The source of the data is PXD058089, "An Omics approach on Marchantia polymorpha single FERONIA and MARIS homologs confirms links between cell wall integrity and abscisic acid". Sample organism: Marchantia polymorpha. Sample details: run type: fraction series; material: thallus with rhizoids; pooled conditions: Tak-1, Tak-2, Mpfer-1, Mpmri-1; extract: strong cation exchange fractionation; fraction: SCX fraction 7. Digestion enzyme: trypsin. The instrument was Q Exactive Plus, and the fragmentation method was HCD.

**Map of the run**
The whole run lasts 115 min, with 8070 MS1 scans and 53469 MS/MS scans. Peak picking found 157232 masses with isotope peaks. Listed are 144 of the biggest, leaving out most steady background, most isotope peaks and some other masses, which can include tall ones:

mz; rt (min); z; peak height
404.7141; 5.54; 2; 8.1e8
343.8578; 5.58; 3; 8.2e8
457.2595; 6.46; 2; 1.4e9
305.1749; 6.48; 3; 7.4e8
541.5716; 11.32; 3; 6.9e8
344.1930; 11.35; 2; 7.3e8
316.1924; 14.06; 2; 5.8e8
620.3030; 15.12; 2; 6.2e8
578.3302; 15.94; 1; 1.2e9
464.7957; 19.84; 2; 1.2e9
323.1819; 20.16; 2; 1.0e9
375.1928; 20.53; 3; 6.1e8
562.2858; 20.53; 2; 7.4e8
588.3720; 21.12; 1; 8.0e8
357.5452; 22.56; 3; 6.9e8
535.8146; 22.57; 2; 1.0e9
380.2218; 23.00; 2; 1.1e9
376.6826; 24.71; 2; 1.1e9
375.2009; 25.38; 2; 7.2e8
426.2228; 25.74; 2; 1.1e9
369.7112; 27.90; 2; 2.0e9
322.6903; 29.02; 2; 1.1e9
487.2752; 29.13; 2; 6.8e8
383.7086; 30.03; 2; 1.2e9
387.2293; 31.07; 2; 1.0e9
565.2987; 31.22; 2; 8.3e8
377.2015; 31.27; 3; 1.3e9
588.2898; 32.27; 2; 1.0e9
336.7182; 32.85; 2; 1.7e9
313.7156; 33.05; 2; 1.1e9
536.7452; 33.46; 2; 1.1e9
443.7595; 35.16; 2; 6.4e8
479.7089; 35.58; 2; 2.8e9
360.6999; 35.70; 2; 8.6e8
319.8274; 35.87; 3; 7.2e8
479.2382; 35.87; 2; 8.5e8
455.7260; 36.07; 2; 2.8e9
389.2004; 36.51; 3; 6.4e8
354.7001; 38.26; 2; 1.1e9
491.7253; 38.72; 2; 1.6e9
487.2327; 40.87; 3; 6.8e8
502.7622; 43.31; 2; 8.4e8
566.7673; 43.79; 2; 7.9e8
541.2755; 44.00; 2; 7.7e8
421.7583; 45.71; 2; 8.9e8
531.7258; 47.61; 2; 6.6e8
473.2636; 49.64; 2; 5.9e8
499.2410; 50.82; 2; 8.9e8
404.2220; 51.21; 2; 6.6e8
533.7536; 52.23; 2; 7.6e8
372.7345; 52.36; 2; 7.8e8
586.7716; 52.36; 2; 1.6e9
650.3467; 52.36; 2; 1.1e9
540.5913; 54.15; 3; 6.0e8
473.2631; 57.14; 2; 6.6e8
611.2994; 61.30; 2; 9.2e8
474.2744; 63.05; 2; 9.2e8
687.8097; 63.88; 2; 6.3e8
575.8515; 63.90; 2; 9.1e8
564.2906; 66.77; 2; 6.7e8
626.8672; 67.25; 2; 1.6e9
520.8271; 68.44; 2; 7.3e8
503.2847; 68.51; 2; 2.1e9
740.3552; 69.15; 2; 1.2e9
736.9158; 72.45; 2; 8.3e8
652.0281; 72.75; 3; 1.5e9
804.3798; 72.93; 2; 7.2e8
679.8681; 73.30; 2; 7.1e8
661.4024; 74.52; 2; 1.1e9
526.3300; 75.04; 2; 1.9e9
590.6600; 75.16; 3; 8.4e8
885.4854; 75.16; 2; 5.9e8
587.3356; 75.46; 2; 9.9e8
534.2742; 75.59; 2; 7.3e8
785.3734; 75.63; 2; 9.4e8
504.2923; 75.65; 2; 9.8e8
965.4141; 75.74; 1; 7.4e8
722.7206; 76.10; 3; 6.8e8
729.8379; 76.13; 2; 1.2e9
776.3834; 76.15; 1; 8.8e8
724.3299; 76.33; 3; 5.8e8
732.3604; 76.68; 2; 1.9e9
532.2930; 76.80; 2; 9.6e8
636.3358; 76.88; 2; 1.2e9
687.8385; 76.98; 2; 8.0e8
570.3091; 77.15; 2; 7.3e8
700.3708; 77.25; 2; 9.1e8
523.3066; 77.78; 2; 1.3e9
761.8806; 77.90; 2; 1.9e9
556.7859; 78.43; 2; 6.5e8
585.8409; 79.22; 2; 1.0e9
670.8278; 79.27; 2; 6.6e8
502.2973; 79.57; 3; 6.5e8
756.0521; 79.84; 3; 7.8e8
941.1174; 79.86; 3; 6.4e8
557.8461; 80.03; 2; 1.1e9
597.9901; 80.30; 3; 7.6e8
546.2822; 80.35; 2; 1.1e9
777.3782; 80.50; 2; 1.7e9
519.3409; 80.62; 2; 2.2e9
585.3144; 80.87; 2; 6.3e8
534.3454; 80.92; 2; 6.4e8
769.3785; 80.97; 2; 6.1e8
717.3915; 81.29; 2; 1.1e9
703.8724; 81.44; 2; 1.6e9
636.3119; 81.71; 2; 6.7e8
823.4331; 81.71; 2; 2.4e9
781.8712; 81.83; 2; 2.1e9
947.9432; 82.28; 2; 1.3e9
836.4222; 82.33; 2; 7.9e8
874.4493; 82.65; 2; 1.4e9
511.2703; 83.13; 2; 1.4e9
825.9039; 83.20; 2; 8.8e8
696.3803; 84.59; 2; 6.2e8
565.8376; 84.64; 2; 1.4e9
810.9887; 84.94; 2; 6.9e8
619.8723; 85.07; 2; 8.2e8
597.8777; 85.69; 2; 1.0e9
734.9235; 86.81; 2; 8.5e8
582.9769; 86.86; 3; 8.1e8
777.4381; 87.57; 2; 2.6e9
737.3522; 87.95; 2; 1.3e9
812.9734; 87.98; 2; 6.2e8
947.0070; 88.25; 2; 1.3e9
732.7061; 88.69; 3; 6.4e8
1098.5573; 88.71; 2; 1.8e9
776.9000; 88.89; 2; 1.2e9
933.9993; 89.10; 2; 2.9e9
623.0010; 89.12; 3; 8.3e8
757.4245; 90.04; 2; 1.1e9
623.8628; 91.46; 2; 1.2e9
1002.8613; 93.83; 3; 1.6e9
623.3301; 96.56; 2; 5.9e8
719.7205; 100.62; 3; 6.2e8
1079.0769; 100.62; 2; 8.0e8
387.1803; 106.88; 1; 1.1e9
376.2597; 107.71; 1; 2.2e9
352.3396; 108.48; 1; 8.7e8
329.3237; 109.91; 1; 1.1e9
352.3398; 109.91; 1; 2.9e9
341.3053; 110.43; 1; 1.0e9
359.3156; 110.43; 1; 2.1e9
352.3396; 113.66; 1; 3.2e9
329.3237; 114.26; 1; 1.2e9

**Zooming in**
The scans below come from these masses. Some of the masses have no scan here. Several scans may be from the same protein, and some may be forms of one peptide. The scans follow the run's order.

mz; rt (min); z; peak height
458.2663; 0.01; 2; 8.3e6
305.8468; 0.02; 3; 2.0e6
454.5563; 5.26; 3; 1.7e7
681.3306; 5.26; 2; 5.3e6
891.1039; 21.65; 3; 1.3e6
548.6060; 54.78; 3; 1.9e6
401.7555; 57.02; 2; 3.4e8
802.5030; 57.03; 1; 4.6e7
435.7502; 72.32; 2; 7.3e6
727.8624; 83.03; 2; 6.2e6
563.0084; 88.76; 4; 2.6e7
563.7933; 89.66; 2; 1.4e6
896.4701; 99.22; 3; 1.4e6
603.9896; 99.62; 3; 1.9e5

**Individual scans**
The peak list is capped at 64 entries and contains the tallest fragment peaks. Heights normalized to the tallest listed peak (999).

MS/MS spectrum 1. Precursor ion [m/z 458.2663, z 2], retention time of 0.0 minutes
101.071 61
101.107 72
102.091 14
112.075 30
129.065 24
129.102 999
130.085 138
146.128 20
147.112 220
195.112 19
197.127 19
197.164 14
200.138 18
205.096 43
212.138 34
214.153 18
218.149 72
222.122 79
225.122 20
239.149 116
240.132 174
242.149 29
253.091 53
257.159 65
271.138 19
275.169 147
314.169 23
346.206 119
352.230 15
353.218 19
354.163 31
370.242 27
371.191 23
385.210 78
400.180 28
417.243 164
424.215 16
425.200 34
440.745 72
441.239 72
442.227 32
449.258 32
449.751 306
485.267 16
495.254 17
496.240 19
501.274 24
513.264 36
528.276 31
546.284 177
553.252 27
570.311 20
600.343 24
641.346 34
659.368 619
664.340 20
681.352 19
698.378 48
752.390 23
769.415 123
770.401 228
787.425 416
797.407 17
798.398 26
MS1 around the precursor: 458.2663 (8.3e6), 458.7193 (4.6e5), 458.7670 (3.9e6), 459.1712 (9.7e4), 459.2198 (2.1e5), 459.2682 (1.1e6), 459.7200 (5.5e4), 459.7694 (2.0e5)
Assignments:
101.071  imm. Q
101.107  a1
129.065  int. AG
129.102  y1-H2O
130.085  y1-NH3
147.112  y1
200.138  y2-H2O
214.153  int. QL-CO
218.149  y2
239.149  b2-H2O
240.132  b2-NH3
242.149  int. QL
257.159  b2
271.138  int. AAGA
275.169  y3
314.169  int. LEA
346.206  y4
352.230  b3-H2O
353.218  b3-NH3
370.242  b3
371.191  int. QLE
385.210  b8++
417.243  y5
442.227  int. QLEA
449.258  prec-H2O++
449.751  prec-NH3++
528.276  y6-H2O
546.284  y6
659.368  y7
681.352  b7-NH3
698.378  b7
752.390  b8-NH3
769.415  b8
770.401  y8-NH3
787.425  y8
ID: KQLEAAGAK, 99%
Protein: Ribosomal protein L7/L12 C-terminal domain-containing protein (AXG93_1217s1330, A0A176VU76)

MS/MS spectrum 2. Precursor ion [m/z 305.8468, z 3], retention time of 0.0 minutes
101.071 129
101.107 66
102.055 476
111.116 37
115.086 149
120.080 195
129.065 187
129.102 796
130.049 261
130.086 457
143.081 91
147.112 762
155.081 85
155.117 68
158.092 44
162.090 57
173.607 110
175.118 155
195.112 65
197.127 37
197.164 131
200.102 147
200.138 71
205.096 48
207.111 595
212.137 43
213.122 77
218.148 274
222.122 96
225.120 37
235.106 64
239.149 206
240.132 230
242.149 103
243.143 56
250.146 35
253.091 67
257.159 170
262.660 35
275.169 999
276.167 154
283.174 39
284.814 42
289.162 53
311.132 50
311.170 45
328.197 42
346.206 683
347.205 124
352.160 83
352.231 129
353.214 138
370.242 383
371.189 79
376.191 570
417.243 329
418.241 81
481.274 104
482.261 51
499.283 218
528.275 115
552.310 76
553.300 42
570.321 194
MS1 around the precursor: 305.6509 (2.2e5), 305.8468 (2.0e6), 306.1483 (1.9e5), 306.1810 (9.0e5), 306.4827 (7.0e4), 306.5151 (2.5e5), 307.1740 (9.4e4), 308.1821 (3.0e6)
Same neutral mass as scan 1, at another charge and at about the same time. The peaks in common include scan 1's b2, b3, y1, y2, y3, y4 and y5.
Assignments:
101.071  imm. Q
101.107  a1
102.055  imm. E
115.086  int. AA-CO
120.080  b2-H2O++
129.065  int. AG
129.102  y1-H2O
130.086  y1-NH3
143.081  int. AA
147.112  y1
173.607  y4++
200.102  int. AAG
200.138  y2-H2O
218.148  y2
239.149  b2-H2O
240.132  b2-NH3
242.149  int. QL
250.146  b4++
257.159  b2
275.169  y3
328.197  y4-H2O
346.206  y4
352.231  b3-H2O
353.214  b3-NH3
370.242  b3
371.189  int. QLE
417.243  y5
481.274  b4-H2O
482.261  b4-NH3
499.283  b4
528.275  y6-H2O
552.310  b5-H2O
570.321  b5
ID: KQLEAAGAK, 99%
Protein: Ribosomal protein L7/L12 C-terminal domain-containing protein (AXG93_1217s1330, A0A176VU76)

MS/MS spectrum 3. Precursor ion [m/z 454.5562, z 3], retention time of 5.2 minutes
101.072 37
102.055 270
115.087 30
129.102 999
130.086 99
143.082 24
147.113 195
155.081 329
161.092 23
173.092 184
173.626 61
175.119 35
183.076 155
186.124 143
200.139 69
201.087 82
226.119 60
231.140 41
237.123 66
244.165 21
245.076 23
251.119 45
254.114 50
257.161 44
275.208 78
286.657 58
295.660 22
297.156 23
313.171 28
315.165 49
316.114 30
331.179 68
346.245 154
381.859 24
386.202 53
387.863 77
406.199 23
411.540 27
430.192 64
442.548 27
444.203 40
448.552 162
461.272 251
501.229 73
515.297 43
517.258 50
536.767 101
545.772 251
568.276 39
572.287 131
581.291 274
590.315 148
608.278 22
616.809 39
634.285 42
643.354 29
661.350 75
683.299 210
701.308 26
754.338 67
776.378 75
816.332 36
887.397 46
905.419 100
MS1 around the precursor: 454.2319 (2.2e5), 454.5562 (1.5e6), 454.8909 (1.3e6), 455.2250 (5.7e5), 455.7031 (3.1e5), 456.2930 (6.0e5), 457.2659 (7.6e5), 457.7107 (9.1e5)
Assignments:
102.055  a1
115.087  int. AA-CO
129.102  y1-H2O
130.086  y1-NH3
143.082  int. AA
147.113  y1
173.092  a2
173.626  y3++
183.076  b2-H2O
186.124  int. GK
200.139  int. AK
201.087  b2
231.140  y4++
245.076  int. ED
254.114  b3-H2O
257.161  int. AGK
275.208  y2
286.657  y5-H2O++
295.660  y5++
297.156  int. GKE-H2O
315.165  int. GKE
316.114  int. EDA
331.179  y6++
346.245  y3
386.202  int. AGKE
387.863  y11+++
411.540  y12+++
430.192  int. GKED
448.552  prec-H2O+++
461.272  y4
517.258  y9++
536.767  y10-H2O++
545.772  y10++
568.276  b6-H2O
572.287  y11-H2O++
581.291  y11++
590.315  y5
608.278  b12++
616.809  y12++
661.350  y6
683.299  b7-H2O
701.308  b7
754.338  b8-H2O
776.378  y7
905.419  y8
ID: EAAGKEDAEDAKK, 99%
Protein: Ribosomal protein L7/L12 C-terminal domain-containing protein (AXG93_1217s1330, A0A176VU76)

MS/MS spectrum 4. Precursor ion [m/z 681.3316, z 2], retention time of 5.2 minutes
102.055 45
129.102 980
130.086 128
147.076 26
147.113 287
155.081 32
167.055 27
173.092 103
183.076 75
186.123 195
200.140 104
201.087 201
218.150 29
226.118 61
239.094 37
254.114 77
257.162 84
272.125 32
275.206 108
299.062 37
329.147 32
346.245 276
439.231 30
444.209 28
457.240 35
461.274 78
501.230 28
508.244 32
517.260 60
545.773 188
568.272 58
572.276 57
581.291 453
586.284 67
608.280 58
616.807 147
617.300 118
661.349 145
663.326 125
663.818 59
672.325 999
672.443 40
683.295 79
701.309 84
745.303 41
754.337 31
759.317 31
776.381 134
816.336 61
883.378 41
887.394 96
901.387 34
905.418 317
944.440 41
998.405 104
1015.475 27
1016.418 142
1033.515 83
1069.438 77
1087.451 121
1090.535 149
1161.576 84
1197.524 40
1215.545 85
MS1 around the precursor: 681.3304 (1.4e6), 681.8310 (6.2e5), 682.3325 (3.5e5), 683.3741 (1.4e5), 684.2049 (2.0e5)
The same neutral mass as scan 3, in a different charge state and at about the same time. Shared peaks include scan 3's y4, y6, y7, y8, y9++, y10++, y11++ and y12++.
Assignments:
102.055  a1
129.102  y1-H2O
130.086  y1-NH3
147.113  y1
173.092  a2
183.076  b2-H2O
186.123  int. GK
200.140  int. AK
201.087  b2
254.114  b3-H2O
257.162  int. AGK
272.125  b3
275.206  y2
329.147  b4
346.245  y3
439.231  b5-H2O
444.209  y8-H2O++
457.240  b5
461.274  y4
517.260  y9++
545.773  y10++
568.272  b6-H2O
581.291  y11++
586.284  b6
608.280  b12++
616.807  y12++
661.349  y6
672.325  prec-H2O++
683.295  b7-H2O
701.309  b7
754.337  b8-H2O
776.381  y7
883.378  b9-H2O
901.387  b9
905.418  y8
998.405  b10-H2O
1016.418  b10
1033.515  y9
1069.438  b11-H2O
1087.451  b11
1090.535  y10
1161.576  y11
1197.524  b12-H2O
1215.545  b12
ID: EAAGKEDAEDAKK, 99%
Protein: Ribosomal protein L7/L12 C-terminal domain-containing protein (AXG93_1217s1330, A0A176VU76)

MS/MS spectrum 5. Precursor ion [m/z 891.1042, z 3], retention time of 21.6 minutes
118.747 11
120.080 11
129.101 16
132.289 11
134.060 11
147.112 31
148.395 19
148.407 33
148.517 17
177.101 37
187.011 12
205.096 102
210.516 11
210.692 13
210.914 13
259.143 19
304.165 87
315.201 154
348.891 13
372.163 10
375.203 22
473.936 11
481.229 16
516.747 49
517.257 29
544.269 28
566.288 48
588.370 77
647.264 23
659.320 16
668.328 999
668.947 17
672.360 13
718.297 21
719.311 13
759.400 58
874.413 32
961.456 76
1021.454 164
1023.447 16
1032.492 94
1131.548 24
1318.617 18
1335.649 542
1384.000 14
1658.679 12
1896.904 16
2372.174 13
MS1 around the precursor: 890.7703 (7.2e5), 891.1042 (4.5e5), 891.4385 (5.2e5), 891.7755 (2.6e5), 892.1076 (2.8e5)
Assignments: -
ID: none found

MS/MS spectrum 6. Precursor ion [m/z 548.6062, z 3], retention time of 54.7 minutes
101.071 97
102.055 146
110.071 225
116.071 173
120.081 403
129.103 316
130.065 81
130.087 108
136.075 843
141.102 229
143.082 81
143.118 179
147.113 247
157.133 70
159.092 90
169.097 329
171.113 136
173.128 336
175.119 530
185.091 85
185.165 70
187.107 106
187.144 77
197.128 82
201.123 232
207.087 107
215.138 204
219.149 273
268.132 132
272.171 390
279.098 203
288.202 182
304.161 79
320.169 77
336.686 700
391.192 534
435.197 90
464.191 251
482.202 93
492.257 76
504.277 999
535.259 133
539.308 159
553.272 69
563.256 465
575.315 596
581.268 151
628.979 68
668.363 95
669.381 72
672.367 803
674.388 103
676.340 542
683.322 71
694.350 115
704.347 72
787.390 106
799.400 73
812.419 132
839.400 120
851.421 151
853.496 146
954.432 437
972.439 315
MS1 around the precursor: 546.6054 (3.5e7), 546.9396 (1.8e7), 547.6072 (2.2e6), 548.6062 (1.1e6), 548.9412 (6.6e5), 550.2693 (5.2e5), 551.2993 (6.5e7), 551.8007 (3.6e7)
Assignments:
102.055  a1
110.071  imm. H
136.075  imm. Y
141.102  int. PA-CO
169.097  int. PA
173.128  int. IS-CO
175.119  y1
201.123  int. IS
279.098  int. YD
304.161  y2
336.686  y6++
391.192  y3
464.191  b5-H2O
482.202  b5
504.277  y4
553.272  a6
563.256  b6-H2O
575.315  y5
581.268  b6
672.367  y6
676.340  b7-H2O
694.350  b7
787.390  y7
839.400  b8-H2O
954.432  b9-H2O
972.439  b9
ID: EGGTHVLYDPAISER, 99%
Protein: Uncharacterized protein (AXG93_2278s1010, A0A176WHE1)

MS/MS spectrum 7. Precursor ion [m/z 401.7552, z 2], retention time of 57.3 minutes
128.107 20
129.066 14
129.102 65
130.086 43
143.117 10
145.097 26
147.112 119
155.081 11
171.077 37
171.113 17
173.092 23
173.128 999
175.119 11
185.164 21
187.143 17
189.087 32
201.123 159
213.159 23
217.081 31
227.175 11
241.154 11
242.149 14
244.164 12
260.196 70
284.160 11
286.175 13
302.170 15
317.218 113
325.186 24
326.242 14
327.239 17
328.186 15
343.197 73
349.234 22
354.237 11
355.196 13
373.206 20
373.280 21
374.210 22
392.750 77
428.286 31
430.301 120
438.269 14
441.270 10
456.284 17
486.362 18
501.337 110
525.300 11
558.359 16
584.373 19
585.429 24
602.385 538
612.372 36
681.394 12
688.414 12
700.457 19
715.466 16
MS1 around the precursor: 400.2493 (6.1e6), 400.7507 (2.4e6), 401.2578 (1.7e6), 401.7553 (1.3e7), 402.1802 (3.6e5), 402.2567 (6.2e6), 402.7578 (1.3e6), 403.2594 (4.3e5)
Assignments:
129.102  y1-H2O
130.086  y1-NH3
143.117  int. LG-CO
145.097  int. TA-CO
147.112  y1
155.081  int. TA-H2O
171.113  int. LG
173.092  int. TA
173.128  a2
201.123  b2
242.149  int. ALG
260.196  y2
284.160  b3-H2O
286.175  int. LTA
302.170  b3
317.218  y3
343.197  int. TALG
349.234  y7-H2O++
355.196  b4-H2O
373.206  b4
392.750  prec-H2O++
430.301  y4
501.337  y5
525.300  b6-H2O
584.373  y6-H2O
602.385  y6
715.466  y7
ID: SLTALGLK, 99%
Protein: Ribosomal protein L7/L12 C-terminal domain-containing protein (AXG93_1217s1330, A0A176VU76)

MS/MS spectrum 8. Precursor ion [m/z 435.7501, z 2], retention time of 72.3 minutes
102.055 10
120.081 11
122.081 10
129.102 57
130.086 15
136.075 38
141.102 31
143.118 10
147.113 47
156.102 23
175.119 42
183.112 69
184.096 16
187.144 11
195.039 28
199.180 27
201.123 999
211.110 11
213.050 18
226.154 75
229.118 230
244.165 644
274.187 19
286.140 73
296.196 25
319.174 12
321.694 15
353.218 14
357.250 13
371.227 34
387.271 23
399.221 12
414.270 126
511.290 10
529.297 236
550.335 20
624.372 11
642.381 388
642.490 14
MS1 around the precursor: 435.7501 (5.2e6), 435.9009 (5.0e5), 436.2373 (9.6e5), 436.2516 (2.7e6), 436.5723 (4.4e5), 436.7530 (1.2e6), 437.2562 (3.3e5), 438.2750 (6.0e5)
Assignments:
129.102  y1-H2O
130.086  y1-NH3
147.113  y1
201.123  a2
211.110  b2-H2O
226.154  y2-H2O
229.118  b2
244.165  y2
286.140  int. IDG
321.694  y6++
357.250  y3
399.221  int. LIDG
414.270  y4
511.290  y5-H2O
529.297  y5
624.372  y6-H2O
642.381  y6
ID: DLIDGLPK, 99%
Protein: Ribosomal protein L7/L12 C-terminal domain-containing protein (AXG93_1217s1330, A0A176VU76)

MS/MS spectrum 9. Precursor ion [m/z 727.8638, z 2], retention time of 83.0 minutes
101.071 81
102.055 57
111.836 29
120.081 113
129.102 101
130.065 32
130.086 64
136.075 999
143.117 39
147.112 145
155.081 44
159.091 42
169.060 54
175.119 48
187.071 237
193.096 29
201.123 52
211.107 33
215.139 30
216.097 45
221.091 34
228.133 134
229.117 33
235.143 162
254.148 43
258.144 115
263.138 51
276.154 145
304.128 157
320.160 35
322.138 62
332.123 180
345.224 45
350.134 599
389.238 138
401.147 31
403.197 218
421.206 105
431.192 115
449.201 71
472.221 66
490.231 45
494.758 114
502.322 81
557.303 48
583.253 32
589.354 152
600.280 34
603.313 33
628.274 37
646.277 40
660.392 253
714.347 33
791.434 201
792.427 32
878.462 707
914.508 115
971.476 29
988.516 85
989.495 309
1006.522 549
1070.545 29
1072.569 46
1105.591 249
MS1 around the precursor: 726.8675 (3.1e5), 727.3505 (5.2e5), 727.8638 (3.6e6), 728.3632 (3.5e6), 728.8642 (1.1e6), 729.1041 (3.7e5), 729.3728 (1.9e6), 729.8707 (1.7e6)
Assignments:
101.071  imm. Q
102.055  a1
129.102  y1-H2O
130.086  y1-NH3
136.075  imm. Y
147.112  y1
169.060  b2-H2O
187.071  b2
193.096  int. GY-CO
201.123  int. SL
216.097  int. QS
221.091  int. GY
228.133  int. VQ
235.143  int. YV-CO
258.144  y2-H2O
263.138  int. YV
276.154  y2
320.160  int. GYV
322.138  a3
332.123  b3-H2O
350.134  b3
389.238  y3
403.197  int. MASL
421.206  a4
431.192  b4-H2O
449.201  b4
494.758  y9-H2O++
502.322  y4
589.354  y5
646.277  b6-H2O
660.392  y6
791.434  y7
878.462  y8
988.516  y9-H2O
989.495  y9-NH3
1006.522  y9
1105.591  y10
ID: EGYVQSMASLIEK, 99%
Protein: Ferrochelatase (Mp_7g00290, A0AAF6BUP1)

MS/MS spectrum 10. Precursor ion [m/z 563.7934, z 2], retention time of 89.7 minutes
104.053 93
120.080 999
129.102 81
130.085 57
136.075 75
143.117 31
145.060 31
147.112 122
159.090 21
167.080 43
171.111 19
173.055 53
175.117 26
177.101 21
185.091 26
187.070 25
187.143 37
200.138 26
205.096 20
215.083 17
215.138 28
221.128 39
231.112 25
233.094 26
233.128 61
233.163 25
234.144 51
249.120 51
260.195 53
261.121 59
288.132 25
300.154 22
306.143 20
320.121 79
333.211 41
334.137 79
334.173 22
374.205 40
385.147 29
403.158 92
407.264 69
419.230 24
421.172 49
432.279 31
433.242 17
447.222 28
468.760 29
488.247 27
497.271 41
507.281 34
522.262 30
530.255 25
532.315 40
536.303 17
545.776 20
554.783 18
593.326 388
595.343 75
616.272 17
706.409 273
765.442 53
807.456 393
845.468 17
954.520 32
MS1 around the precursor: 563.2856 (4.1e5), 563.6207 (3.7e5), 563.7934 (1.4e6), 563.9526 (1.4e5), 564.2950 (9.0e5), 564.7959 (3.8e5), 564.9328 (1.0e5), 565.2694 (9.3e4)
Assignments:
120.080  imm. F
129.102  y1-H2O
130.085  y1-NH3
143.117  int. LG-CO
145.060  a2
147.112  y1
171.111  int. LG
173.055  b2
177.101  int. GF-CO
187.070  int. GE
187.143  int. TL-CO
205.096  int. GF
215.138  int. TL
221.128  int. FT-CO
231.112  int. FT-H2O
249.120  int. FT
260.195  y2
288.132  int. GFT-H2O
300.154  int. LGE
306.143  int. GFT
320.121  b3
334.137  int. GEF
403.158  b4-H2O
407.264  y3
421.172  b4
447.222  int. LGEF
468.760  y8-H2O++
497.271  y9-H2O++
536.303  y4
554.783  prec-H2O++
593.326  y5
706.409  y6
807.456  y7
954.520  y8
ID: DGFTLGEFLK, 99%
Protein: Uncharacterized protein (AXG93_2278s1010, A0A176WHE1)

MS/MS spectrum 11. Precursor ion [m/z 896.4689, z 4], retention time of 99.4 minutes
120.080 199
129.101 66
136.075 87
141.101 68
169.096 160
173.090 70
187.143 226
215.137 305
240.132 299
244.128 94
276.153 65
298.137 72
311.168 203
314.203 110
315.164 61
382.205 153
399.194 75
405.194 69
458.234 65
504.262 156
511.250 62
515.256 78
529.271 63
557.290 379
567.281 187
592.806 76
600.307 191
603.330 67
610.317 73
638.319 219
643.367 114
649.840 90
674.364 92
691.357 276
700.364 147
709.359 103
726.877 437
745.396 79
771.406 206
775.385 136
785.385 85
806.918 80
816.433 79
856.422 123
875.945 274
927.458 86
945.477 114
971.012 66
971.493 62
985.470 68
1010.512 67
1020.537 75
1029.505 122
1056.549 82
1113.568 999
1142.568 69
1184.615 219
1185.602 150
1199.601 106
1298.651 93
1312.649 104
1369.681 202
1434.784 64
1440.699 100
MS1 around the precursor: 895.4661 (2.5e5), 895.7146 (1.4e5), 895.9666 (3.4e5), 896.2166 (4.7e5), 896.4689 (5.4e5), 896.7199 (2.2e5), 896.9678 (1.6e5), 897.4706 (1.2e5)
Assignments:
120.080  imm. F
129.101  y1-H2O
141.101  int. AP-CO
169.096  int. AP
173.090  int. TA
187.143  a2
215.137  b2
240.132  int. APA
244.128  int. TAA
276.153  y2
298.137  int. PAE
311.168  int. APAA
314.203  b3
315.164  int. TAAA
382.205  int. PAAAA
405.194  y3
504.262  y4
511.250  int. PAEAAA
557.290  y11++
592.806  y12++
603.330  y5
643.367  b6
674.364  y6
745.396  y7
771.406  b7
816.433  y8
875.945  y20++
927.458  y9-H2O
945.477  y9
1029.505  b9
1113.568  y11
1142.568  b10
1184.615  y12
1199.601  b11
1298.651  b12
1312.649  y14
1369.681  y15
1440.699  y16
ID: TLVDTLQEELGVTAAAFAPAAAAGGAAPAEAAAVVEEK selected as M+2, 99%
Protein: Ribosomal protein L7/L12 C-terminal domain-containing protein (AXG93_1217s1330, A0A176VU76)

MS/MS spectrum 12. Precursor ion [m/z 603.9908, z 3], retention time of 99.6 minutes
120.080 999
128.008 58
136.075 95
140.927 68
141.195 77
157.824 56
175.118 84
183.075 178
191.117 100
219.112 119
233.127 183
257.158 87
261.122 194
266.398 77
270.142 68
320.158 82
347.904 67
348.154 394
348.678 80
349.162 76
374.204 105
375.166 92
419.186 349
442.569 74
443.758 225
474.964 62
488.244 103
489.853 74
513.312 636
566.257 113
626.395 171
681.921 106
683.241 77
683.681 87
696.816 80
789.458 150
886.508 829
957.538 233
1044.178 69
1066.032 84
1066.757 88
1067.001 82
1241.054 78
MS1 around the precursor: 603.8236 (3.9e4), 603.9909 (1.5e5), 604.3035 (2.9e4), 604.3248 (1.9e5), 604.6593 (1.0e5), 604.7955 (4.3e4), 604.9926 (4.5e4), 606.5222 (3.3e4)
Assignments:
120.080  imm. F
136.075  imm. Y
175.118  y1
183.075  b2-H2O
191.117  int. AF-CO
219.112  int. AF
233.127  int. PY-CO
257.158  y4++
261.122  int. PY
320.158  a3
348.154  b3
374.204  int. PYL
419.186  b4
443.758  y7++
513.312  y4
566.257  b5
626.395  y5
789.458  y6
886.508  y7
957.538  y8
ID: [Acetyl]-SAFAFSSIAPYLPLQR, 99%
Protein: poly(ADP-ribose) glycohydrolase (AXG93_2550s1040, A0A176VMD0)

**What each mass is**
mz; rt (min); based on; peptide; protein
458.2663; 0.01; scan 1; KQLEAAGAK; Ribosomal protein L7/L12 C-terminal domain-containing protein (A0A176VU76)
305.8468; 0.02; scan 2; KQLEAAGAK; Ribosomal protein L7/L12 C-terminal domain-containing protein (A0A176VU76)
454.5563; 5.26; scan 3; EAAGKEDAEDAKK; Ribosomal protein L7/L12 C-terminal domain-containing protein (A0A176VU76)
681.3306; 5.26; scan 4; EAAGKEDAEDAKK; Ribosomal protein L7/L12 C-terminal domain-containing protein (A0A176VU76)
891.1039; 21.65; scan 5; unassigned; -
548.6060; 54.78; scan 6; EGGTHVLYDPAISER; Uncharacterized protein (A0A176WHE1)
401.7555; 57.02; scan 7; SLTALGLK; Ribosomal protein L7/L12 C-terminal domain-containing protein (A0A176VU76)
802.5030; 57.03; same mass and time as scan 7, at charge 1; SLTALGLK; Ribosomal protein L7/L12 C-terminal domain-containing protein (A0A176VU76)
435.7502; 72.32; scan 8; DLIDGLPK; Ribosomal protein L7/L12 C-terminal domain-containing protein (A0A176VU76)
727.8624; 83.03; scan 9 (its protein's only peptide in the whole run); EGYVQSMASLIEK; Ferrochelatase (A0AAF6BUP1) (rests on one peptide)
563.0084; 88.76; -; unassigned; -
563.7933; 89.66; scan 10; DGFTLGEFLK; Uncharacterized protein (A0A176WHE1)
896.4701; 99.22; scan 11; TLVDTLQEELGVTAAAFAPAAAAGGAAPAEAAAVVEEK selected as M+2; Ribosomal protein L7/L12 C-terminal domain-containing protein (A0A176VU76)
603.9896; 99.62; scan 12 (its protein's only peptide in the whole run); [Acetyl]-SAFAFSSIAPYLPLQR; poly(ADP-ribose) glycohydrolase (A0A176VMD0) (rests on one peptide)

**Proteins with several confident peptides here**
- Scans 1, 2, 3, 4, 7, 8 and 11: 5 peptides of Ribosomal protein L7/L12 C-terminal domain-containing protein (AXG93_1217s1330, A0A176VU76). These scans cover residues 86-123, 147-154, 158-165 and 169-189 of its 221 residues.
- Scans 6 and 10: 2 peptides of Uncharacterized protein (AXG93_2278s1010, A0A176WHE1). These scans cover residues 370-379 and 610-624 of its 761 residues.